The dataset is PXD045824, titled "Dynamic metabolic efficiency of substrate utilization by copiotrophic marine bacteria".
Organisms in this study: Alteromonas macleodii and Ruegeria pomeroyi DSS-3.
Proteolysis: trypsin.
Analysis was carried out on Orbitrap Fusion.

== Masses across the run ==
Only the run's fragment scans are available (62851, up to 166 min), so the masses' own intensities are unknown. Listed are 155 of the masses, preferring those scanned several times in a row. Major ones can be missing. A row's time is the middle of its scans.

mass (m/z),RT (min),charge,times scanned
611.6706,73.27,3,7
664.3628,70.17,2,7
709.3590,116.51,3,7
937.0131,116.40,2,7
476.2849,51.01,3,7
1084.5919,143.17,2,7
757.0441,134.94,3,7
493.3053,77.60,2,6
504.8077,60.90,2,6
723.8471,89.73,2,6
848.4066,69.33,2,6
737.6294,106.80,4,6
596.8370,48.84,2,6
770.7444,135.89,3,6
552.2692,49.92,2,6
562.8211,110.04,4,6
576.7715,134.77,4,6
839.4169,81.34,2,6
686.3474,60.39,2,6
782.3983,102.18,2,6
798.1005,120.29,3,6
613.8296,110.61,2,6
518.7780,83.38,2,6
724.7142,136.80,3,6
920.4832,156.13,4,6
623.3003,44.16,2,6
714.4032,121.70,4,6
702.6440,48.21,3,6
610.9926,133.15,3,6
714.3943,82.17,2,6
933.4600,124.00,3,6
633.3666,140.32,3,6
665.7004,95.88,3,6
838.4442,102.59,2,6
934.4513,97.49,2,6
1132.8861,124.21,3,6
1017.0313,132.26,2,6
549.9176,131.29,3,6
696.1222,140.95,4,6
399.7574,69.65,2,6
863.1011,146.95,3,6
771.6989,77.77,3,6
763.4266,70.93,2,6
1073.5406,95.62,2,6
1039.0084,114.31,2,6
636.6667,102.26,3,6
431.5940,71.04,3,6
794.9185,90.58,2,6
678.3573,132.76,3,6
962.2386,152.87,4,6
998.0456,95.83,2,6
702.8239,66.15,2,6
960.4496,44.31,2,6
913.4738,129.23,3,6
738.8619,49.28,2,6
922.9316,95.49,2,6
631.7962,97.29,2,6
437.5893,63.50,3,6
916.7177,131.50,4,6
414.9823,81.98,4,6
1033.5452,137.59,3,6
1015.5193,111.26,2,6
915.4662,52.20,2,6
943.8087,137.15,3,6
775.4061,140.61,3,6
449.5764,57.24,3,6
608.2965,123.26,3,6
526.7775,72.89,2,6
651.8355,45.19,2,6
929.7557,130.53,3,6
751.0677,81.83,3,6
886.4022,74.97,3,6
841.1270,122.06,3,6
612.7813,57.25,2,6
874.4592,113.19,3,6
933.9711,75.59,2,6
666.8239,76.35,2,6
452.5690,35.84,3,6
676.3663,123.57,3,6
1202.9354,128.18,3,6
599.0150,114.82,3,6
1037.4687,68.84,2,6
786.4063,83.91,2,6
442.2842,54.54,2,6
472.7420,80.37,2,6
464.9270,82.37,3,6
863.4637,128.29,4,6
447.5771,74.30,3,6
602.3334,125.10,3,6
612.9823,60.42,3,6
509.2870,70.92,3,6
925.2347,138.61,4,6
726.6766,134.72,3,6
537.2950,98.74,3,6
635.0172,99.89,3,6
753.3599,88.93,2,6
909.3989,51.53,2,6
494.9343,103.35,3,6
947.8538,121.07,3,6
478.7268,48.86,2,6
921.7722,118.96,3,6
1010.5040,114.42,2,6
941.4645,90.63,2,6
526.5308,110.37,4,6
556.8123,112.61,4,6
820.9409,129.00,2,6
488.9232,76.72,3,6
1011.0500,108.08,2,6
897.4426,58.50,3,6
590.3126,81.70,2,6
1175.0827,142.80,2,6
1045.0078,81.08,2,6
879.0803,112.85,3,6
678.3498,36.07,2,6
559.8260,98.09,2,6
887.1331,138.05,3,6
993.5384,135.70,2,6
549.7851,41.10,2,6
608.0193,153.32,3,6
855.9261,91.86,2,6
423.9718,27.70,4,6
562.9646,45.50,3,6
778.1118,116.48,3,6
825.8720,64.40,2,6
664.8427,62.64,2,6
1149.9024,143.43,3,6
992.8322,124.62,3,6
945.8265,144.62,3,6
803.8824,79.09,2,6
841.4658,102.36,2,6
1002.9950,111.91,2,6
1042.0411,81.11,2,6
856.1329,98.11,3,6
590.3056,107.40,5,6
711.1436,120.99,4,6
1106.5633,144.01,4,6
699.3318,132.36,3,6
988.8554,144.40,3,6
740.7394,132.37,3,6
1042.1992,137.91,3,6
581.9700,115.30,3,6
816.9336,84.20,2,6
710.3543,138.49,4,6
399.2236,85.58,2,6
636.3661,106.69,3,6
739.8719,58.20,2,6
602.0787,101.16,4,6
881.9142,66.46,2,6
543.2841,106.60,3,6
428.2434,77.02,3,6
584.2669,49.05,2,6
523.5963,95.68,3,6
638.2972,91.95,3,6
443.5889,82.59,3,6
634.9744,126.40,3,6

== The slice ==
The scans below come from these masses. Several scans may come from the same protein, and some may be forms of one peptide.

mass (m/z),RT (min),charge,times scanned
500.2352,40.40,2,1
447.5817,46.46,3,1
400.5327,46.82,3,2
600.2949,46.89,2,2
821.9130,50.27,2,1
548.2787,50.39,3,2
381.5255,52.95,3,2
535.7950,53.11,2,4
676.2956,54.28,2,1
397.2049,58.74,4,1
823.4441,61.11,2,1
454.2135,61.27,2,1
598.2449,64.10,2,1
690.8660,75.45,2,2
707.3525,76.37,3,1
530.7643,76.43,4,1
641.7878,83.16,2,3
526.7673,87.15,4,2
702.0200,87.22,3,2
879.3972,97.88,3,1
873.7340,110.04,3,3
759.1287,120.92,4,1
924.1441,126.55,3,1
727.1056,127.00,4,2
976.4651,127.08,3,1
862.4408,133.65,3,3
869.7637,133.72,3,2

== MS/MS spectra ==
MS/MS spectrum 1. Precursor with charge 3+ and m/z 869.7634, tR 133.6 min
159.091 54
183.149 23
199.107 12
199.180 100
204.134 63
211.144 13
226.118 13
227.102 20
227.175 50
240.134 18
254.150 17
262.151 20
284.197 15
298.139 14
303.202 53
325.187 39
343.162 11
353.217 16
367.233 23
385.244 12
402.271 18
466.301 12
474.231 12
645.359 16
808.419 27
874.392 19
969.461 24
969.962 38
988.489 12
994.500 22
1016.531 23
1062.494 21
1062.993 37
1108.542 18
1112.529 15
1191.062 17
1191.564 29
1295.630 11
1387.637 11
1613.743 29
Annotated peaks: {"y2 +GK": 204.134, "y3 +V": 303.202, "y4 +V": 402.271, "y6 +NE": 645.359, "y7 +Y": 808.419, "y8 +W": 994.500, "y9 +N": 1108.542, "y13": 1613.743, "y16²⁺ +PIN": 969.461, "y18²⁺ +GE": 1062.494, "y21²⁺ +GTV": 1191.062, "b2 +LL": 227.175, "b3 +G": 284.197, "b4 +T": 385.244, "b4-H2O": 367.233, "b5-H2O": 466.301, "a2": 199.180, "int PI-CO": 183.149, "int EP-CO": 199.107, "int PI": 211.144, "int EP": 227.102, "int PIN": 325.187, "int NEV": 343.162, "immonium W": 159.091, "y16²⁺ isotope": 969.962, "y18²⁺ isotope": 1062.993, "y21²⁺ isotope": 1191.564}
Best hit: LLGTVGEPINPEAWNWYNEVVGK plus a sodium ion in place of a proton (+21.982 Da), site not determined
Probability: 90%
From: Acetyl-coenzyme A synthetase (acs, Q5LSF5)

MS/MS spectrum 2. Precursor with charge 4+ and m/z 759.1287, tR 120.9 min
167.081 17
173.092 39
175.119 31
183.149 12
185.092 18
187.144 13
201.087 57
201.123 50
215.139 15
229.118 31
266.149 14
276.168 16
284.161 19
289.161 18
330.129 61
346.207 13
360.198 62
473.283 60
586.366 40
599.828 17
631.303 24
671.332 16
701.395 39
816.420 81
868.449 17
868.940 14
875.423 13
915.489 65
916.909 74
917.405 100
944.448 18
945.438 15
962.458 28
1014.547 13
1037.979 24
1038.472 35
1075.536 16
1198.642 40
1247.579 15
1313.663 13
Annotated peaks: {"y1 +R": 175.119, "y2 +N": 289.161, "y3 +A": 360.198, "y4 +I": 473.283, "y5 +L": 586.366, "y6 +D": 701.395, "y7 +D": 816.420, "y8 +V": 915.489, "y9 +V": 1014.547, "y11 +PS": 1198.642, "y11²⁺": 599.828, "y12 +D": 1313.663, "b6": 671.332, "b8 +FG": 875.423, "b9 +S": 962.458, "b10 +L": 1075.536, "b12 +GD": 1247.579, "b9-H2O": 944.448, "b9-NH3": 945.438, "int PS-H2O": 167.081, "int AE-CO": 173.092, "int PS": 185.092, "int TL-CO": 187.144, "int AE": 201.087, "int SL": 201.123, "int TL": 215.139, "int DL": 229.118, "int PSV-H2O": 266.149, "int PSV": 284.161, "int VDD": 330.129}
Best hit: KIAENDFGSLGDTSTLADPSVVDDLIANR
Probability: 99%
From: Acetyl-coenzyme A synthetase (acs, Q5LSF5)

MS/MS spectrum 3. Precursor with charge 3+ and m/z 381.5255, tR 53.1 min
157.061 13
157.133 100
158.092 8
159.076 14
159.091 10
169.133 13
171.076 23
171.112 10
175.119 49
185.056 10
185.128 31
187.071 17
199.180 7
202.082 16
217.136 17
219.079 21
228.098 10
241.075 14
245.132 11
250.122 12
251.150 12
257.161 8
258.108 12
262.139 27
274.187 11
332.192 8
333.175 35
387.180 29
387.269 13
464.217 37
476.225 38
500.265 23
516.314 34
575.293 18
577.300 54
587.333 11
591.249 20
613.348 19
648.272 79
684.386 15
Annotated peaks: {"y2 +CK": 250.122, "y3 +H": 387.180, "y4 +L": 500.265, "y5 +L": 613.348, "y6 +A": 684.386, "b2 +SN": 202.082, "b2-NH3": 185.056}
Best hit: SNADAALLHCK
Probability: 90%
From: Acetyl-coenzyme A synthetase (acs, Q5LSF5)

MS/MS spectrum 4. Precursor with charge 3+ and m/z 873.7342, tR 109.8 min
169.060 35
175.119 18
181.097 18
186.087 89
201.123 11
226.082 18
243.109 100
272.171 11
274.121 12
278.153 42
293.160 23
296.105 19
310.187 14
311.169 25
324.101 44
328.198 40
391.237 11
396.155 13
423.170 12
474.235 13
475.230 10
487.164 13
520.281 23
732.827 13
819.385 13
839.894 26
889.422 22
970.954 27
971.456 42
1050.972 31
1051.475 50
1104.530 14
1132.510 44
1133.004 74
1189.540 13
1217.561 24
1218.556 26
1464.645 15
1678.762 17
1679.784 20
Annotated peaks: {"y2 +MK": 278.153, "y3 +L": 391.237, "y4 +E": 520.281, "y7 +PSD": 819.385, "y9 +RE": 1104.530, "y12 +MND": 1464.645, "y12²⁺": 732.827, "y14 +TL": 1678.762, "y14²⁺": 839.894, "y15²⁺ +V": 889.422, "y16²⁺ +Y": 970.954, "y17²⁺ +C(cam)": 1050.972, "y18²⁺ +Y": 1132.510, "y20²⁺ +GI": 1217.561, "b2 +GQ": 186.087, "b3 +G": 243.109, "b2-NH3": 169.060, "b3-NH3": 226.082, "int VT": 201.123, "int YC(cam)-CO": 296.105, "int YC(cam)": 324.101, "int C(cam)YV": 423.170, "int YC(cam)Y": 487.164, "y16²⁺ isotope": 971.456, "y17²⁺ isotope": 1051.475, "y18²⁺ isotope": 1133.004}
Best hit: GQGIYC(cam)YVTLMNDREPSDELMK
Probability: 99%
From: Acetyl-coenzyme A synthetase (acs, Q5LSF5)

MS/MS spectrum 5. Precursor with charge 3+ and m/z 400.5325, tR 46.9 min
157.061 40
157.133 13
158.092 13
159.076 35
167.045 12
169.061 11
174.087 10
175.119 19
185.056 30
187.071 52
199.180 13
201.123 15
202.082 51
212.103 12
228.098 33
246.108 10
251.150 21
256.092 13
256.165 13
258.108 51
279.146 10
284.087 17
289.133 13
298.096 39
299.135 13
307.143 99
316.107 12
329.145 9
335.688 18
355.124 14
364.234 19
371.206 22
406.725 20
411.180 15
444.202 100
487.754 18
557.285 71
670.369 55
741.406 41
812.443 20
Against scan 3, the neutral mass is about 57.02 Da heavier. Recurring here: that scan's b2. Moved by the same mass: that scan's y2 to 307.143, y3 to 444.202, y4 to 557.285, y5 to 670.369, y6 to 741.406.
Annotated peaks: {"y2 +C(cam)K": 307.143, "y3 +H": 444.202, "y4 +L": 557.285, "y4²⁺": 279.146, "y5 +L": 670.369, "y5²⁺": 335.688, "y6 +A": 741.406, "y6²⁺": 371.206, "y7 +A": 812.443, "y7²⁺": 406.725, "b2 +SN": 202.082, "y2-H2O": 289.133, "b2-NH3": 185.056, "b3-NH3": 256.092, "a2": 174.087, "int AD-CO": 159.076, "int AD": 187.071, "int LH": 251.150, "int AAL": 256.165, "int ADA": 258.108, "int HC(cam)": 298.096, "int ADAA": 329.145, "int LLH": 364.234, "int LHC(cam)": 411.180}
Best hit: SNADAALLHC(cam)K
Probability: 99%
From: Acetyl-coenzyme A synthetase (acs, Q5LSF5)

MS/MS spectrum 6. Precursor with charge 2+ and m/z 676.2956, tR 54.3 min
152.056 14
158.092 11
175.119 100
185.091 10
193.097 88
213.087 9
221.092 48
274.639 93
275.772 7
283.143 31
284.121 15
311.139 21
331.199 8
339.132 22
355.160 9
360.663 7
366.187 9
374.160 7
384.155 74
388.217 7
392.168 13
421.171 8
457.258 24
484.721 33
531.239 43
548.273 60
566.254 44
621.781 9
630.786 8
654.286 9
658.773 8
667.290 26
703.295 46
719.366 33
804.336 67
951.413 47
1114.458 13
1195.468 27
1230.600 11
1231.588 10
Annotated peaks: {"y1 +R": 175.119, "y4 +GC(cam)R": 548.273, "y6²⁺ +GD": 360.663, "y8²⁺ +FT": 484.721, "y9²⁺ +Y": 566.254, "b2 +GY": 221.092, "b3 +Y": 384.155, "y1-NH3": 158.092, "y6-NH3": 703.295, "y7-NH3": 804.336, "y8-NH3": 951.413, "a2": 193.097, "p-H2O²⁺": 667.290, "int YF-CO": 283.143, "int YF": 311.139, "int GC(cam)R": 374.160, "int FTGD": 421.171}
Best hit: GYYFTGDGC(cam)RR
Probability: 99%
From: Acetyl-coenzyme A synthetase (acs, Q5LSF5)

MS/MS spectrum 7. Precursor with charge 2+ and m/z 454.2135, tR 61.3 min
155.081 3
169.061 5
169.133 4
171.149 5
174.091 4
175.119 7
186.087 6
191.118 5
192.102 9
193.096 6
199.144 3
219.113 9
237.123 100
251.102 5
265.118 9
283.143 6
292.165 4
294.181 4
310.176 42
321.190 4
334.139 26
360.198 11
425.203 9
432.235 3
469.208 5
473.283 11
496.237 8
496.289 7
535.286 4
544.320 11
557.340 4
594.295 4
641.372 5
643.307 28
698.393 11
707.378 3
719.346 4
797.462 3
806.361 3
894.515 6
Annotated peaks: {"y2 +YK": 310.176, "y3 +D": 425.203, "y4 +A": 496.237, "y5 +F": 643.307, "b2 +TY": 265.118, "y2-H2O": 292.165, "a2": 237.123, "int FA-CO": 191.118, "int FA": 219.113, "int FAD": 334.139}
Best hit: TYFADYK
Probability: 99%
From: Acetyl-coenzyme A synthetase (acs, Q5LSF5)
Probably mixed in: ANPSPPVGPALGQR, 3+, precursor 454.25. Ions: y1 175.119, b2 186.087, y3 360.198, y4 473.283, y5 544.320, y6 641.372, y7 698.393, y8 797.462, y9 894.515

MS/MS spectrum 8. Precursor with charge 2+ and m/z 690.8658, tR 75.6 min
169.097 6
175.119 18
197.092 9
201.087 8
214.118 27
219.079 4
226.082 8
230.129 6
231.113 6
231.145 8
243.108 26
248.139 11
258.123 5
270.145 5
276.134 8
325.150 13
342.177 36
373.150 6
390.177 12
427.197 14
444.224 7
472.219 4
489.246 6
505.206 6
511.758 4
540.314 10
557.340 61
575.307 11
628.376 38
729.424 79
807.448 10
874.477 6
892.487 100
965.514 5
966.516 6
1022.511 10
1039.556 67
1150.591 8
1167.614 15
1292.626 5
Annotated peaks: {"y1 +R": 175.119, "y5": 557.340, "y6 +A": 628.376, "y7 +T": 729.424, "y8 +Y": 892.487, "y9 +F": 1039.556, "y10 +Q": 1167.614, "b2 +VN": 214.118, "b3 +Q": 342.177, "b4 +F": 489.246, "y5-NH3": 540.314, "y8-H2O": 874.477, "y10-NH3": 1150.591, "y10-H2O²⁺": 575.307, "b2-NH3": 197.092, "b3-NH3": 325.150, "b4-NH3": 472.219, "int AP": 169.097, "int NQ": 243.108, "int QF-CO": 248.139, "int TAP": 270.145, "int QF": 276.134, "int NQF": 390.177}
Best hit: VNQFYTAPTAIR
Probability: 99%
From: Acetyl-coenzyme A synthetase (acs, Q5LSF5)

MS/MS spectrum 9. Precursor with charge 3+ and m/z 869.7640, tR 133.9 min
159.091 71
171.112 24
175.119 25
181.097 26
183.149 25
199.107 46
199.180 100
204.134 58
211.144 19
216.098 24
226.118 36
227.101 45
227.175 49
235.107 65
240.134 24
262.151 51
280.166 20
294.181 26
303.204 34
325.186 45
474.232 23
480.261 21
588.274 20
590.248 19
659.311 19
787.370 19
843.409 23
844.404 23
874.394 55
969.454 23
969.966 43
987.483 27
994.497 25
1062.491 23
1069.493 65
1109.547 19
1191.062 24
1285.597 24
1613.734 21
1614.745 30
Annotated peaks: {"y2 +GK": 204.134, "y3 +V": 303.204, "y8": 994.497, "y13": 1613.734, "y16²⁺ +PIN": 969.454, "y18²⁺ +GE": 1062.491, "y21²⁺ +GTV": 1191.062, "b2 +LL": 227.175, "a2": 199.180, "int PIN": 325.186, "immonium W": 159.091, "y13 isotope": 1614.745}
Best hit: LLGTVGEPINPEAWNWYNEVVGK and a sodium ion in place of a proton (+21.982 Da), position not fixed by the fragments
Probability: 40%
From: Acetyl-coenzyme A synthetase (acs, Q5LSF5), if the peptide is right

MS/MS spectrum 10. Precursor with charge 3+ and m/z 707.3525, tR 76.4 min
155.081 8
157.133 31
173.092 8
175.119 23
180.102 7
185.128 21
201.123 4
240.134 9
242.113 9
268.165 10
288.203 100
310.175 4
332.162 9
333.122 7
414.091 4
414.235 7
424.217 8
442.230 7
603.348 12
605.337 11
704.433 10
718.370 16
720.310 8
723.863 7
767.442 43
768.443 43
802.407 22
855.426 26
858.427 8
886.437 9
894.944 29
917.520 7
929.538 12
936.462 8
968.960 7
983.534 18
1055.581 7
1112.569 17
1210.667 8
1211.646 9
Annotated peaks: {"y1 +R": 175.119, "y2 +L": 288.203, "y5 +LSD": 603.348, "y6 +D": 718.370, "y7 +H": 855.426, "y8 +K": 983.534, "y9 +E": 1112.569, "y10 +V": 1211.646, "y14²⁺": 802.407, "y16²⁺ +GQ": 894.944, "b2 +AL": 185.128, "b3 +M(ox)": 332.162, "y16-NH3²⁺": 886.437, "b3-CH4SO": 268.165, "a2": 157.133, "int LS": 201.123, "int M(ox)GQ": 333.122}
Best hit: ALM(ox)GQGTSFVEKHDLSDLR
Probability: 99%
From: Acetyl-coenzyme A synthetase (acs, Q5LSF5)

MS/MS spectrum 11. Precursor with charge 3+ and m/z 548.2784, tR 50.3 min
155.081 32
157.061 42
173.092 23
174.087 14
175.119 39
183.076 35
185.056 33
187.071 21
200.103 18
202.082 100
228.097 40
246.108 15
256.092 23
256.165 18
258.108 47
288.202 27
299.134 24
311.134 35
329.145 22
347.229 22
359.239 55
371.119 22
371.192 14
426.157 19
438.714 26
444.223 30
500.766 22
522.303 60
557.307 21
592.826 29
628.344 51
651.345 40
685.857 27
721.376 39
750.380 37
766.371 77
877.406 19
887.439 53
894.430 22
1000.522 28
Against scan 5, the neutral mass is about 443.24 Da heavier. Recurring here: scan 5's b2. Moved by the same mass, divided by the ion's charge: that scan's y2 to 750.380 (y6 here), y3 to 887.439 (y7 here), y4 to 1000.522 (y8 here), y4²⁺ to 500.766 (y8²⁺ here), y5²⁺ to 557.307 (y9²⁺ here).
Annotated peaks: {"y3 +TVK": 347.229, "y6 +C(cam)KD": 750.380, "y7 +H": 887.439, "y7²⁺": 444.223, "y8 +L": 1000.522, "y8²⁺": 500.766, "y9²⁺ +L": 557.307, "y10²⁺ +A": 592.826, "y11²⁺ +A": 628.344, "y12²⁺ +D": 685.857, "y13²⁺ +A": 721.376, "b2 +SN": 202.082, "b2-NH3": 185.056, "b3-NH3": 256.092, "b4-NH3": 371.119, "b9-NH3²⁺": 438.714, "a2": 174.087, "int AD": 187.071, "int AAL": 256.165, "int ADA": 258.108, "int DAAL": 371.192}
Best hit: SNADAALLHC(cam)KDTVK
Probability: 99%
From: Acetyl-coenzyme A synthetase (acs, Q5LSF5)
Probably mixed in: EAQDEYALR, 2+, precursor 547.76. Ions: y1 175.119, y2 288.202, b3 329.145, y3 359.239, y4 522.303, y5 651.345, y6 766.371, y7 894.430

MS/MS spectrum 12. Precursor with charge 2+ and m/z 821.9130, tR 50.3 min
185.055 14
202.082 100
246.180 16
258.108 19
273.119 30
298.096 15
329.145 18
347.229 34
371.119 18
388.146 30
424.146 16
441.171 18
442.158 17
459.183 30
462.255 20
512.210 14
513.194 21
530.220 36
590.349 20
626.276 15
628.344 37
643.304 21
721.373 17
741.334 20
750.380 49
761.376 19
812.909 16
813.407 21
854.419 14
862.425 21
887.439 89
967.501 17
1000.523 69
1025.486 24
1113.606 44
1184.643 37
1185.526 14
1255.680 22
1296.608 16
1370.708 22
The same neutral mass as scan 11, in a different charge state and at about the same time. The peaks in common include scan 11's b2, y3, y6, y7, y8, y11²⁺ and y13²⁺.
Annotated peaks: {"y2 +VK": 246.180, "y3 +T": 347.229, "y4 +D": 462.255, "y5 +K": 590.349, "y6 +C(cam)": 750.380, "y7 +H": 887.439, "y8 +L": 1000.523, "y9 +L": 1113.606, "y10 +A": 1184.643, "y11 +A": 1255.680, "y11²⁺": 628.344, "y12 +D": 1370.708, "y13²⁺ +A": 721.373, "b2 +SN": 202.082, "b3 +A": 273.119, "b4 +D": 388.146, "b5 +A": 459.183, "b6 +A": 530.220, "b7 +L": 643.304, "b12": 1296.608, "b2-NH3": 185.055, "b4-NH3": 371.119, "b5-H2O": 441.171, "b5-NH3": 442.158, "b6-H2O": 512.210, "b6-NH3": 513.194, "b7-NH3": 626.276, "p-H2O²⁺": 812.909, "p-NH3²⁺": 813.407, "int ADA": 258.108, "int HC(cam)": 298.096, "int ADAA": 329.145}
Best hit: SNADAALLHC(cam)KDTVK
Probability: 99%
From: Acetyl-coenzyme A synthetase (acs, Q5LSF5)

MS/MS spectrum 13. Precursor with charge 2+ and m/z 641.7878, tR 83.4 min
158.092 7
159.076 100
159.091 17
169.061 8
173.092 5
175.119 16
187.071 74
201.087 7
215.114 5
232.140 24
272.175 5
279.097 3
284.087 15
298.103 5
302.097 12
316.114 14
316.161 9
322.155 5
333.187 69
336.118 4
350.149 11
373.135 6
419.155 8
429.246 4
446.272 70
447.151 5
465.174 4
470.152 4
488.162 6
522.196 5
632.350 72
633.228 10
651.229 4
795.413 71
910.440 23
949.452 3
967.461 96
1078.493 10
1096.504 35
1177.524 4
Annotated peaks: {"y1 +R": 175.119, "y2 +G": 232.140, "y3 +T": 333.187, "y4 +I": 446.272, "y5 +W": 632.350, "y6 +Y": 795.413, "y7 +D": 910.440, "y8 +G": 967.461, "y9 +E": 1096.504, "b2 +DA": 187.071, "b3 +E": 316.114, "b4 +G": 373.135, "b5 +D": 488.162, "b6 +Y": 651.229, "y1-NH3": 158.092, "y2-NH3": 215.114, "y3-NH3": 316.161, "y4-NH3": 429.246, "y8-H2O": 949.452, "y9-H2O": 1078.493, "b2-H2O": 169.061, "b3-H2O": 298.103, "b5-H2O": 470.152, "a2": 159.076, "int AE-CO": 173.092, "int AE": 201.087, "int DY": 279.097, "int EGD-H2O": 284.087, "int EGD": 302.097, "int YW-CO": 322.155, "int GDY": 336.118, "int YW": 350.149, "int DYW": 465.174, "int GDYW": 522.196, "immonium W": 159.091}
Best hit: DAEGDYWITGR
Probability: 99%
From: Acetyl-coenzyme A synthetase (acs, Q5LSF5)

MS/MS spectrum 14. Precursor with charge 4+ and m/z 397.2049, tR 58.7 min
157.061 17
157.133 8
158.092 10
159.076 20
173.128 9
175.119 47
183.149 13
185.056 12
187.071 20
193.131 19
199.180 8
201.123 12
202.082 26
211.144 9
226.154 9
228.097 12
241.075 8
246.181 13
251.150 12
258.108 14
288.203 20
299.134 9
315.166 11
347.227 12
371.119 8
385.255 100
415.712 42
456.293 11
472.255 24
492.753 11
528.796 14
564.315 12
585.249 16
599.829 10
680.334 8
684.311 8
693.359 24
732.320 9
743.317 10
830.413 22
Relative to scan 12, the neutral mass is about 57.02 Da lighter. Recurring here: that scan's b2, y2 and y3. Moved by the same mass, divided by the ion's charge: that scan's y6 to 693.359, y7 to 830.413, y11²⁺ to 599.829.
Annotated peaks: {"y2 +VK": 246.181, "y3 +T": 347.227, "y6 +CKD": 693.359, "y7 +H": 830.413, "y7²⁺": 415.712, "y8²⁺ +L": 472.255, "y9²⁺ +L": 528.796, "y10²⁺ +A": 564.315, "y11²⁺ +A": 599.829, "b2 +SN": 202.082, "b2-NH3": 185.056, "b4-NH3": 371.119, "int ADA": 258.108}
Best hit: SNADAALLHCKDTVK
Probability: 99%
From: Acetyl-coenzyme A synthetase (acs, Q5LSF5)

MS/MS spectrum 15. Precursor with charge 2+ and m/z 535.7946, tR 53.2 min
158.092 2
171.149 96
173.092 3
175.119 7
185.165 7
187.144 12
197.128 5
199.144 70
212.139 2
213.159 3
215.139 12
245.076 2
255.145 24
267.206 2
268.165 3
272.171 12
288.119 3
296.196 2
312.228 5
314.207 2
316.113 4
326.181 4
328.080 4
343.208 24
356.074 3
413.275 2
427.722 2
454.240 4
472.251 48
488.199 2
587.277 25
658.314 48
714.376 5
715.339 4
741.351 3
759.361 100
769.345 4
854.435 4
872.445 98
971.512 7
Annotated peaks: {"y1 +R": 175.119, "y2 +P": 272.171, "y3 +A": 343.208, "y4 +E": 472.251, "y5 +D": 587.277, "y6 +A": 658.314, "y7 +T": 759.361, "y8 +I": 872.445, "y9 +V": 971.512, "b2 +VV": 199.144, "b3 +I": 312.228, "b4 +T": 413.275, "y1-NH3": 158.092, "y2-NH3": 255.145, "y3-NH3": 326.181, "y4-H2O": 454.240, "y7-H2O": 741.351, "y8-H2O": 854.435, "y8-H2O²⁺": 427.722, "a2": 171.149, "int TA": 173.092, "int VI-CO": 185.165, "int IT-CO": 187.144, "int IT-H2O": 197.128, "int VI": 213.159, "int IT": 215.139, "int DE": 245.076, "int TAD": 288.119, "int VIT-H2O": 296.196, "int VIT": 314.207, "int ADE": 316.113}
Best hit: VVITADEAPR
Probability: 99%
From: Acetyl-coenzyme A synthetase (acs, Q5LSF5)

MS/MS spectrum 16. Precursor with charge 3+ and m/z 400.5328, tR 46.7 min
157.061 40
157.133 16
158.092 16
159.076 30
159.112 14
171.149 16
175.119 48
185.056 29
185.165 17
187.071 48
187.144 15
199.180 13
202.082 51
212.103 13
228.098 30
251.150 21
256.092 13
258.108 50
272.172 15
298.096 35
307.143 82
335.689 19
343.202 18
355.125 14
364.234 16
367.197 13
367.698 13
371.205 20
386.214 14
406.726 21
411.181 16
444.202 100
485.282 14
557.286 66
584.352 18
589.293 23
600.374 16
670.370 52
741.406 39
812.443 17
Same precursor as scan 5 and at about the same time. Recurring here: that scan's y3, y4, y5, y5²⁺, y6, y6²⁺, y7 and y7²⁺.
Annotated peaks: {"y2 +C(cam)K": 307.143, "y3 +H": 444.202, "y4 +L": 557.286, "y5 +L": 670.370, "y5²⁺": 335.689, "y6 +A": 741.406, "y6²⁺": 371.205, "y7 +A": 812.443, "y7²⁺": 406.726, "b2 +SN": 202.082, "b2-NH3": 185.056, "b3-NH3": 256.092, "int AD-CO": 159.076, "int AD": 187.071, "int LH": 251.150, "int ADA": 258.108, "int HC(cam)": 298.096, "int LLH": 364.234, "int LHC(cam)": 411.181}
Best hit: SNADAALLHC(cam)K
Probability: 99%
From: Acetyl-coenzyme A synthetase (acs, Q5LSF5)

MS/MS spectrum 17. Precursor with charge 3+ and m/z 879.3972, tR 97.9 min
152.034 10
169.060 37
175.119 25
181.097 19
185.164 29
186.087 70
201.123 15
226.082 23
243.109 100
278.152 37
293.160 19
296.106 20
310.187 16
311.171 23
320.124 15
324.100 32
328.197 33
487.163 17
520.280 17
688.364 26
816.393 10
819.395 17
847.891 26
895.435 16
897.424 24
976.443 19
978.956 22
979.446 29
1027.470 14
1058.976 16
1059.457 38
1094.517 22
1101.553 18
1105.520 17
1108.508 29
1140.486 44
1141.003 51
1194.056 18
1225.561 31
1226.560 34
Annotated peaks: {"y2 +MK": 278.152, "y4 +EL": 520.280, "y7 +PSD": 819.395, "y14²⁺": 847.891, "y15²⁺ +V": 897.424, "y16²⁺ +Y": 978.956, "y17²⁺ +C(cam)": 1058.976, "y20²⁺ +GIY": 1225.561, "b2 +GQ": 186.087, "b3 +G": 243.109, "b2-NH3": 169.060, "b3-NH3": 226.082, "int VT": 201.123, "int YC(cam)-CO": 296.106, "int YC(cam)": 324.100, "int YC(cam)Y": 487.163}
Best hit: GQGIYC(cam)YVTLM(ox)NDREPSDELMK selected as M+1
Probability: 90%
From: Acetyl-coenzyme A synthetase (acs, Q5LSF5)

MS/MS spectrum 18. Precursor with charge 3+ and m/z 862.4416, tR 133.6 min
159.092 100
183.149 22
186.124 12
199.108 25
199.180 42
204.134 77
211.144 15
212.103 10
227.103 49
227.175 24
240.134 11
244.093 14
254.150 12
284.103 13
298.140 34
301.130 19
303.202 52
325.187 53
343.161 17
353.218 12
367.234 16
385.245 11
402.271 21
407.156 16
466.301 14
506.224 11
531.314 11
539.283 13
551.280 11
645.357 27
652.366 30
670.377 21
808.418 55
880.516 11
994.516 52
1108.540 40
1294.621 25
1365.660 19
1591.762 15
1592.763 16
Compared with scan 1, this peptide measures about 21.97 Da lighter. The peaks in common include scan 1's b2, b4, y2, y3, y4, y6, y7 and y9. Shifted by that mass: scan 1's y13 to 1591.762.
Annotated peaks: {"y2 +GK": 204.134, "y3 +V": 303.202, "y4 +V": 402.271, "y5 +E": 531.314, "y6 +N": 645.357, "y7 +Y": 808.418, "y9 +NW": 1108.540, "y10 +W": 1294.621, "y11 +A": 1365.660, "y13 +PE": 1591.762, "b2 +LL": 227.175, "b4 +GT": 385.245, "b7 +VGE": 670.377, "b9 +PI": 880.516, "y2-H2O": 186.124, "b4-H2O": 367.234, "b5-H2O": 466.301, "b7-H2O": 652.366, "a2": 199.180, "int PI-CO": 183.149, "int EP-CO": 199.108, "int PI": 211.144, "int NP": 212.103, "int EP": 227.103, "int NE": 244.093, "int PEA": 298.140, "int WN": 301.130, "int PIN": 325.187, "int NEV": 343.161, "int YNE": 407.156, "int YNEV": 506.224, "int PINPE": 551.280, "immonium W": 159.092, "y13 isotope": 1592.763}
Best hit: LLGTVGEPINPEAWNWYNEVVGK
Probability: 99%
From: Acetyl-coenzyme A synthetase (acs, Q5LSF5)

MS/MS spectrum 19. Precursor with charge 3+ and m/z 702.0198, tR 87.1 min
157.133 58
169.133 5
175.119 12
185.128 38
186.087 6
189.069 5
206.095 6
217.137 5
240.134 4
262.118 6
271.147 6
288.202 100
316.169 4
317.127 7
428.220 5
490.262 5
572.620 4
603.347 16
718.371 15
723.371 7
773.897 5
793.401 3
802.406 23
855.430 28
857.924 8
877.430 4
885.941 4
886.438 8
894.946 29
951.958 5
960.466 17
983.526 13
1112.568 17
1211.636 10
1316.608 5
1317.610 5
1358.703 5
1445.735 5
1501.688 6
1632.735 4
Against scan 10, this peptide measures about 16.00 Da lighter. Shared peaks include that scan's y5, y6, y7, y8, y9, y10, y14²⁺ and y16²⁺. Moved by the same mass: scan 10's b3 to 316.169.
Annotated peaks: {"y1 +R": 175.119, "y2 +L": 288.202, "y4 +SD": 490.262, "y5 +L": 603.347, "y6 +D": 718.371, "y7 +H": 855.430, "y7²⁺": 428.220, "y8 +K": 983.526, "y9 +E": 1112.568, "y10 +V": 1211.636, "y11 +F": 1358.703, "y12 +S": 1445.735, "y12²⁺": 723.371, "y13²⁺ +T": 773.897, "y14²⁺ +G": 802.406, "y16²⁺ +GQ": 894.946, "y17²⁺ +M": 960.466, "b2 +AL": 185.128, "b3 +M": 316.169, "y14-H2O²⁺": 793.401, "y15-NH3²⁺": 857.924, "y16-H2O²⁺": 885.941, "y16-NH3²⁺": 886.438, "y17-NH3²⁺": 951.958, "a2": 157.133, "int GQ": 186.087, "int MG": 189.069, "int MGQ": 317.127}
Best hit: ALMGQGTSFVEKHDLSDLR
Probability: 99%
From: Acetyl-coenzyme A synthetase (acs, Q5LSF5)

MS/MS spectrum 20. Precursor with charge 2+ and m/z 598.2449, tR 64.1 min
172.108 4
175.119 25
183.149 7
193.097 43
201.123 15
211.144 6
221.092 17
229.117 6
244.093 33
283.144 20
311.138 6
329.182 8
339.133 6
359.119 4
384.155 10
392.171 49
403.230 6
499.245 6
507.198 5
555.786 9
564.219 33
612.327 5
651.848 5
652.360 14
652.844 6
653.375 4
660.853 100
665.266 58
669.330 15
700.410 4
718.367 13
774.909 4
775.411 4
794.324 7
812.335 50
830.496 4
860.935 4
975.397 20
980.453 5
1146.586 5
Relative to scan 6, the neutral mass is about 156.10 Da lighter. The peaks in common include scan 6's b2, b3 and y1. Shifted by that mass: scan 6's y4 to 392.171 (y3 here).
Annotated peaks: {"y1 +R": 175.119, "y3 +GC(cam)": 392.171, "y4 +D": 507.198, "y5 +G": 564.219, "y6 +T": 665.266, "y7 +F": 812.335, "y8 +Y": 975.397, "b2 +GY": 221.092, "b3 +Y": 384.155, "y7-H2O": 794.324, "a2": 193.097, "int YF-CO": 283.144, "int YF": 311.138}
Best hit: GYYFTGDGC(cam)R
Probability: 99%
From: Acetyl-coenzyme A synthetase (acs, Q5LSF5)

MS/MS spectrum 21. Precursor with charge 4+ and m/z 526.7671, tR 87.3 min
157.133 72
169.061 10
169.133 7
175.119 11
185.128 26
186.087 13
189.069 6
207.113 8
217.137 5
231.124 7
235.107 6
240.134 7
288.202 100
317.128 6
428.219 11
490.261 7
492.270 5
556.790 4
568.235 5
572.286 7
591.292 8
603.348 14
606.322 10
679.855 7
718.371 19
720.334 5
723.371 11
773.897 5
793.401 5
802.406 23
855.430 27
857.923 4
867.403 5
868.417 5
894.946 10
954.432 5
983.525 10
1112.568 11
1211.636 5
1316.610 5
The same neutral mass as scan 19, in a different charge state and at about the same time. Shared peaks include that scan's y7²⁺, y8, y9, y10, y12²⁺, y13²⁺, y14²⁺ and y16²⁺.
Annotated peaks: {"y1 +R": 175.119, "y2 +L": 288.202, "y4 +SD": 490.261, "y5 +L": 603.348, "y6 +D": 718.371, "y7 +H": 855.430, "y7²⁺": 428.219, "y8 +K": 983.525, "y8²⁺": 492.270, "y9 +E": 1112.568, "y9²⁺": 556.790, "y10 +V": 1211.636, "y10²⁺": 606.322, "y11²⁺ +F": 679.855, "y12²⁺ +S": 723.371, "y13²⁺ +T": 773.897, "y14²⁺ +G": 802.406, "y16²⁺ +GQ": 894.946, "b2 +AL": 185.128, "y14-H2O²⁺": 793.401, "y15-NH3²⁺": 857.923, "a2": 157.133, "int GQ": 186.087, "int MG": 189.069, "int SF-CO": 207.113, "int SF": 235.107, "int MGQ": 317.128}
Best hit: ALMGQGTSFVEKHDLSDLR
Probability: 99%
From: Acetyl-coenzyme A synthetase (acs, Q5LSF5)
Probably mixed in: VSFEMLDGR, 2+, precursor 527.25. Ions: y5 591.292, y6 720.334, y7 867.403, y8 954.432

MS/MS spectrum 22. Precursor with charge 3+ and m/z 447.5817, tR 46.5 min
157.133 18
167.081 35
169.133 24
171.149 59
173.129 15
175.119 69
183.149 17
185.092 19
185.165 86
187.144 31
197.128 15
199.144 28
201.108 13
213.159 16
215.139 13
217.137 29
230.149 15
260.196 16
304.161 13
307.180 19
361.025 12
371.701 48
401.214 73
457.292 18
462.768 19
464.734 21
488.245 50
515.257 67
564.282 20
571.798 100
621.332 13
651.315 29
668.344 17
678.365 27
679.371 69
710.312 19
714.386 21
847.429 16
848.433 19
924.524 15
Annotated peaks: {"y1 +R": 175.119, "y6²⁺": 307.180, "y7²⁺ +E": 371.701, "y9²⁺ +AD": 464.734, "y10²⁺ +T": 515.257, "y11²⁺ +I": 571.798, "y12²⁺ +V": 621.332, "b2 +VV": 199.144, "a2": 171.149}
Best hit: VVITADEAPRGGR
Probability: 99%
From: Acetyl-coenzyme A synthetase (acs, Q5LSF5)

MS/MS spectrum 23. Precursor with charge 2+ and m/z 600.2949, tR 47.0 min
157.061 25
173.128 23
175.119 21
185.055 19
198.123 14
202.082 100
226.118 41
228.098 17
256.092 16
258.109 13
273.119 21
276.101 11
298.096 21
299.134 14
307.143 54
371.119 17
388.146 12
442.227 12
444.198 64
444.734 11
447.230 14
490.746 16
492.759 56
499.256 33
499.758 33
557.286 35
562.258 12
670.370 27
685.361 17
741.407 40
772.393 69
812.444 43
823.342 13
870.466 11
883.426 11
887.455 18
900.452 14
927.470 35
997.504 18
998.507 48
The same neutral mass as scan 5, at another charge and at about the same time. Shared peaks include scan 5's b2, y2, y3, y4, y5, y6 and y7.
Annotated peaks: {"y2 +C(cam)K": 307.143, "y3 +H": 444.198, "y4 +L": 557.286, "y5 +L": 670.370, "y6 +A": 741.407, "y7 +A": 812.444, "y8 +D": 927.470, "y9 +A": 998.507, "y9²⁺": 499.758, "b2 +SN": 202.082, "b3 +A": 273.119, "b4 +D": 388.146, "b9²⁺": 447.230, "b2-NH3": 185.055, "b3-NH3": 256.092, "b4-NH3": 371.119, "int ADA": 258.109, "int HC(cam)": 298.096}
Best hit: SNADAALLHC(cam)K
Probability: 99%
From: Acetyl-coenzyme A synthetase (acs, Q5LSF5)
Probably mixed in: SIPQSGGGPIER, 2+, precursor 599.31. Ions: y1 175.119, y7 685.361, y8 772.393, y9 900.452, y10 997.504

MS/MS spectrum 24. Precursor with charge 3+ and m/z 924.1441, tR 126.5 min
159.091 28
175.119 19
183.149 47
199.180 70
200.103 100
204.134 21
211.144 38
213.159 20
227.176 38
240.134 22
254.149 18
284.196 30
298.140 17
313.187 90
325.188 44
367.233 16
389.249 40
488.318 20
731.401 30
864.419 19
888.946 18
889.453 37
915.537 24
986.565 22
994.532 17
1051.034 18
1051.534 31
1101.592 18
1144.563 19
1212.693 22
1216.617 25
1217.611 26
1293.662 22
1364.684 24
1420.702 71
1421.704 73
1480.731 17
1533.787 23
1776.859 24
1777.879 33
Against scan 18, the neutral mass is about 185.11 Da heavier. Recurring here: that scan's b2 and y2. Moved by the same mass: scan 18's y3 to 488.318 (y5 here), y9 to 1293.662 (y11 here), y13 to 1776.859 (y15 here).
Annotated peaks: {"y2 +GK": 204.134, "y4 +GK": 389.249, "y5 +V": 488.318, "y11": 1293.662, "y15": 1776.859, "y15²⁺": 888.946, "y18²⁺ +PIN": 1051.034, "b2 +LL": 227.176, "b3 +G": 284.196, "b16": 1777.879, "b4-H2O": 367.233, "a2": 199.180, "int PEA": 298.140, "int PIN": 325.188, "immonium W": 159.091, "y15²⁺ isotope": 889.453, "y18²⁺ isotope": 1051.534}
Best hit: LLGTVGEPINPEAWNWYNEVVGKGK
Probability: 90%
From: Acetyl-coenzyme A synthetase (acs, Q5LSF5)

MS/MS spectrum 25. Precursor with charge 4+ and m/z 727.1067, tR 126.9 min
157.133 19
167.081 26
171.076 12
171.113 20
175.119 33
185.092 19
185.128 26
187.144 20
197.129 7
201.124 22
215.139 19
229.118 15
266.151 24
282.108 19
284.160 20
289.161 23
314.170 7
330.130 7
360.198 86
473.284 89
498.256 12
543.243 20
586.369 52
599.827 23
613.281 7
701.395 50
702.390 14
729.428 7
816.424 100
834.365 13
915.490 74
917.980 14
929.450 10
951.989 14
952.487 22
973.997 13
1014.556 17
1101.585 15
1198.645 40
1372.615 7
Against scan 2, this peptide measures about 128.09 Da lighter. The peaks in common include that scan's y4, y5, y6, y7, y8, y9, y11 and y11²⁺. Moved by the same mass: scan 2's b6 to 543.243 (b5 here), b9 to 834.365 (b8 here).
Annotated peaks: {"y1 +R": 175.119, "y2 +N": 289.161, "y3 +A": 360.198, "y4 +I": 473.284, "y5 +L": 586.369, "y6 +D": 701.395, "y7 +D": 816.424, "y8 +V": 915.490, "y9 +V": 1014.556, "y10 +S": 1101.585, "y11 +P": 1198.645, "y11²⁺": 599.827, "b2 +IA": 185.128, "b3 +E": 314.170, "b5 +ND": 543.243, "b8 +FGS": 834.365, "b9-H2O": 929.450, "a2": 157.133, "int PS-H2O": 167.081, "int LG": 171.113, "int PS": 185.092, "int TL-CO": 187.144, "int TL-H2O": 197.129, "int SL": 201.124, "int TL": 215.139, "int DL": 229.118, "int PSV-H2O": 266.151, "int PSV": 284.160, "int VDD": 330.130, "int PSVVD": 498.256, "int PSVVDD": 613.281}
Best hit: IAENDFGSLGDTSTLADPSVVDDLIANR
Probability: 99%
From: Acetyl-coenzyme A synthetase (acs, Q5LSF5)

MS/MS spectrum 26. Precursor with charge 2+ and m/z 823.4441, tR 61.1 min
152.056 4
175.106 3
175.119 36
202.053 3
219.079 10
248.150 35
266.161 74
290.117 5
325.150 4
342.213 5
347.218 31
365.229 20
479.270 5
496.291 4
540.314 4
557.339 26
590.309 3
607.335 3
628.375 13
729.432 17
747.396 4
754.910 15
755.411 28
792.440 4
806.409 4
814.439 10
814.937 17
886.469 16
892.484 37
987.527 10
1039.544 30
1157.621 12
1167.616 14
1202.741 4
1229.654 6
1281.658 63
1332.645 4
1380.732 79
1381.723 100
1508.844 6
Against scan 8, this peptide measures about 265.16 Da heavier. Shared peaks include that scan's y1, y5, y6, y7, y8, y9 and y10. Shifted by that mass: that scan's b2 to 479.270 (b4 here), b3 to 607.335 (b5 here).
Annotated peaks: {"y1 +R": 175.119, "y5": 557.339, "y6 +A": 628.375, "y7 +T": 729.432, "y8 +Y": 892.484, "y9 +F": 1039.544, "y10 +Q": 1167.616, "y11 +N": 1281.658, "y12 +V": 1380.732, "y13 +K": 1508.844, "y13²⁺": 754.910, "b2 +HK": 266.161, "b3 +V": 365.229, "b4 +N": 479.270, "b5 +Q": 607.335, "y3-NH3": 342.213, "y5-NH3": 540.314, "b2-H2O": 248.150, "b3-H2O": 347.218, "b5-NH3": 590.309, "p-H2O²⁺": 814.439, "p-NH3²⁺": 814.937, "y12 isotope": 1381.723}
Best hit: HKVNQFYTAPTAIR
Probability: 99%
From: Acetyl-coenzyme A synthetase (acs, Q5LSF5)
Probably mixed in: AM(ox)AEAGITPAQVTGTGR, 2+, precursor 823.91. Ions: b2 219.079, b3 290.117, y9 886.469, y10 987.527, y12 1157.621

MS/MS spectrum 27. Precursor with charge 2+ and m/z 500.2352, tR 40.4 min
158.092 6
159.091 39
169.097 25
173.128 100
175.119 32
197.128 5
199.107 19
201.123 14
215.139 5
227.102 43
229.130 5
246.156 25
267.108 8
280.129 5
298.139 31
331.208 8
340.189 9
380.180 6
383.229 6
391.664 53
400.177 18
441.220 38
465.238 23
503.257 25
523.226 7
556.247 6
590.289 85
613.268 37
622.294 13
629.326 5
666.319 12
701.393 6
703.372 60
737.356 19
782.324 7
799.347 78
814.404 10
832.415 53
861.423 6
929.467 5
Annotated peaks: {"y1 +R": 175.119, "y3 +HE": 441.220, "y4 +D": 556.247, "y5 +G": 613.268, "y6 +W": 799.347, "y6²⁺": 400.177, "b2 +TV": 201.123, "y1-NH3": 158.092, "y6-NH3": 782.324, "y6-NH3²⁺": 391.664, "a2": 173.128, "int HE": 267.108, "immonium W": 159.091}
Best hit: TVWGDHER
Probability: 99%
From: Acetyl-coenzyme A synthetase (acs, Q5LSF5)
Probably mixed in: APEISGAEAR, 2+, precursor 500.76. Ions: b2 169.097, y2 246.156, b3 298.139, y5 503.257, y6 590.289, y7 703.372, y8 832.415, y9 929.467

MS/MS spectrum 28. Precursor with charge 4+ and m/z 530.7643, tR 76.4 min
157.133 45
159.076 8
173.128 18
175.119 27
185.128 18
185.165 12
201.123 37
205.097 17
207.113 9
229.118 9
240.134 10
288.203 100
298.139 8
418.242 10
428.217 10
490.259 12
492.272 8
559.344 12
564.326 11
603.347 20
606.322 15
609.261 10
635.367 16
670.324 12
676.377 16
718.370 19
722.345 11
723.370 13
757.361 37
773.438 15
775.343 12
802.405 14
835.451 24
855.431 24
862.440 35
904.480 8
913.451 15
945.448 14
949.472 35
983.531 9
The same neutral mass as scan 10, in a different charge state and at about the same time. Recurring here: that scan's b2, y1, y2, y5, y6, y7, y8 and y14²⁺.
Annotated peaks: {"y1 +R": 175.119, "y2 +L": 288.203, "y4 +SD": 490.259, "y5 +L": 603.347, "y6 +D": 718.370, "y7 +H": 855.431, "y7²⁺": 428.217, "y8 +K": 983.531, "y8²⁺": 492.272, "y10²⁺ +VE": 606.322, "y12²⁺ +SF": 723.370, "y14²⁺ +GT": 802.405, "b2 +AL": 185.128, "a2": 157.133, "int GT": 159.076, "int LS-CO": 173.128, "int LS": 201.123, "int VE": 229.118}
Best hit: ALM(ox)GQGTSFVEKHDLSDLR
Probability: 99%
From: Acetyl-coenzyme A synthetase (acs, Q5LSF5)

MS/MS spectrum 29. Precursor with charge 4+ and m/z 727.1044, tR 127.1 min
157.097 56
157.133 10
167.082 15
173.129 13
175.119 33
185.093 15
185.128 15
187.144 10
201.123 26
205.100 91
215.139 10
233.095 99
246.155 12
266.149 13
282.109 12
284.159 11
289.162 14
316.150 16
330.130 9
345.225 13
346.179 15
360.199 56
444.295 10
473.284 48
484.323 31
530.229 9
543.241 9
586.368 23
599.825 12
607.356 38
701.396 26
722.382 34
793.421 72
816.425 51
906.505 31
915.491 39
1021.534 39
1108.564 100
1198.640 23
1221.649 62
The same precursor as scan 25 and at about the same time. Recurring here: scan 25's y3, y4, y5, y6, y7, y8, y11 and y11²⁺.
Annotated peaks: {"y1 +R": 175.119, "y2 +N": 289.162, "y3 +A": 360.199, "y4 +I": 473.284, "y5 +L": 586.368, "y6 +D": 701.396, "y7 +D": 816.425, "y8 +V": 915.491, "y11 +PSV": 1198.640, "y11²⁺": 599.825, "y22²⁺": 1108.564, "b2 +IA": 185.128, "b5 +END": 543.241, "a2": 157.133, "int PSV-H2O": 266.149, "int PSV": 284.159, "int VDD": 330.130}
Best hit: IAENDFGSLGDTSTLADPSVVDDLIANR
Probability: 90%
From: Acetyl-coenzyme A synthetase (acs, Q5LSF5)
Probably mixed in: TMLSDLADYVVAR, 2+, precursor 727.37. Ions: b2 233.095, y2 246.155, y3 345.225, b3 346.179, y4 444.295, y5 607.356, y6 722.382, y7 793.421, y8 906.505, y9 1021.534, y11 1221.649

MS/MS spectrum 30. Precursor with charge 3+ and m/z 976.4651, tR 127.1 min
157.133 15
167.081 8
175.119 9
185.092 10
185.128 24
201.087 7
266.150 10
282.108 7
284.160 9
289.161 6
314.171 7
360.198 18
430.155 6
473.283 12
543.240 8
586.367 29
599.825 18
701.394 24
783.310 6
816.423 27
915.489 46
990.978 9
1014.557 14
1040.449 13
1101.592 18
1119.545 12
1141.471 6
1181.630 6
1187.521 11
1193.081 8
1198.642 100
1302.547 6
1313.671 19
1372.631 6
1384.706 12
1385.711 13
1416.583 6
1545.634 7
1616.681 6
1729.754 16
Relative to scan 25, the neutral mass is about 21.98 Da heavier. Shared peaks include scan 25's y5, y6, y7, y8, y9, y10, y11 and y11²⁺.
Annotated peaks: {"y1 +R": 175.119, "y2 +N": 289.161, "y3 +A": 360.198, "y4 +I": 473.283, "y5 +L": 586.367, "y6 +D": 701.394, "y7 +D": 816.423, "y8 +V": 915.489, "y9 +V": 1014.557, "y10 +S": 1101.592, "y11 +P": 1198.642, "y11²⁺": 599.825, "y12 +D": 1313.671, "y13 +A": 1384.706, "y19²⁺": 990.978, "y22²⁺ +GSL": 1119.545, "y23²⁺ +F": 1193.081, "b2 +IA": 185.128, "b3 +E": 314.171, "b5 +ND": 543.240, "b11": 1141.471, "b17": 1729.754, "a2": 157.133, "int PS-H2O": 167.081, "int PS": 185.092, "int AE": 201.087, "int PSV-H2O": 266.150, "int PSV": 284.160, "int AEND": 430.155, "y13 isotope": 1385.711}
Best hit: IAENDFGSLGDTSTLADPSVVDDLIANR and a sodium ion in place of a proton (+21.982 Da), position not fixed by the fragments
Probability: 90%
From: Acetyl-coenzyme A synthetase (acs, Q5LSF5)

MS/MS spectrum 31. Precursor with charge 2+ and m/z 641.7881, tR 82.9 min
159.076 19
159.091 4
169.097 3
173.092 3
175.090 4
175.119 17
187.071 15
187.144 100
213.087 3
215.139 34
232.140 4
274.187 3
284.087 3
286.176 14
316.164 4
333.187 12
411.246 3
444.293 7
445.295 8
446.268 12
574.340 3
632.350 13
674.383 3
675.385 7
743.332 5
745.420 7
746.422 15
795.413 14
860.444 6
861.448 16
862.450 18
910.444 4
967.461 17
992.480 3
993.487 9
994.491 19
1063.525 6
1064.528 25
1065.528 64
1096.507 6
Same precursor as scan 13. Shared peaks include that scan's y2, y3, y4, y5, y6, y7, y8 and y9.
Annotated peaks: {"y1 +R": 175.119, "y2 +G": 232.140, "y3 +T": 333.187, "y4 +I": 446.268, "y5 +W": 632.350, "y6 +Y": 795.413, "y7 +D": 910.444, "y8 +G": 967.461, "y9 +E": 1096.507, "b2 +DA": 187.071, "y3-NH3": 316.164, "a2": 159.076, "immonium W": 159.091}
Best hit: DAEGDYWITGR
Probability: 99%
From: Acetyl-coenzyme A synthetase (acs, Q5LSF5)

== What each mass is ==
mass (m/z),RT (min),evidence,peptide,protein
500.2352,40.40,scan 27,TVWGDHER,acs
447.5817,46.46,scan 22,VVITADEAPRGGR,acs
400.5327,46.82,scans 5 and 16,SNADAALLHC(cam)K,acs
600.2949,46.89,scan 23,SNADAALLHC(cam)K,acs
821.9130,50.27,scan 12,SNADAALLHC(cam)KDTVK,acs
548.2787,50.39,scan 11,SNADAALLHC(cam)KDTVK,acs
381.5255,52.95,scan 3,SNADAALLHCK,acs
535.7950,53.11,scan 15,VVITADEAPR,acs
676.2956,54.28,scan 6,GYYFTGDGC(cam)RR,acs
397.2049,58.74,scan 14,SNADAALLHCKDTVK,acs
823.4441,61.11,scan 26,HKVNQFYTAPTAIR,acs
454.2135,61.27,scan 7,TYFADYK,acs
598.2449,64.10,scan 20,GYYFTGDGC(cam)R,acs
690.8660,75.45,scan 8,VNQFYTAPTAIR,acs
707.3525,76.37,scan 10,ALM(ox)GQGTSFVEKHDLSDLR,acs
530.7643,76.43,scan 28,ALM(ox)GQGTSFVEKHDLSDLR,acs
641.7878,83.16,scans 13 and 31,DAEGDYWITGR,acs
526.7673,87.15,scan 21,ALMGQGTSFVEKHDLSDLR,acs
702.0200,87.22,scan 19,ALMGQGTSFVEKHDLSDLR,acs
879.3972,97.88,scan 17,GQGIYC(cam)YVTLM(ox)NDREPSDELMK selected as M+1,acs
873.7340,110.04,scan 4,GQGIYC(cam)YVTLMNDREPSDELMK,acs
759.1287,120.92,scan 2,KIAENDFGSLGDTSTLADPSVVDDLIANR,acs
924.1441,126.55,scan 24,LLGTVGEPINPEAWNWYNEVVGKGK,acs
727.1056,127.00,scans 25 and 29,IAENDFGSLGDTSTLADPSVVDDLIANR,acs
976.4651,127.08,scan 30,IAENDFGSLGDTSTLADPSVVDDLIANR + a sodium ion in place of a proton (+21.982 Da) (site open),acs
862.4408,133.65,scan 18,LLGTVGEPINPEAWNWYNEVVGK,acs
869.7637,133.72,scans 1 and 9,"LLGTVGEPINPEAWNWYNEVVGK, carrying a sodium ion in place of a proton (+21.982 Da) at an undetermined site",acs

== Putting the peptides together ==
- Scans 1, 2, 3, 4, 5, 6, 7, 8, 10, 11, 12, 13, 14, 15, 16, 17, 18, 19, 20, 21, 22, 23, 24, 25, 26, 27, 28, 29, 30 and 31: 17 peptides of Acetyl-coenzyme A synthetase (acs, Q5LSF5). These scans cover residues 188-200, 206-220, 353-410, 482-489, 493-521, 562-583 and 623-651 of its 654 residues. Scan 9 may belong here too.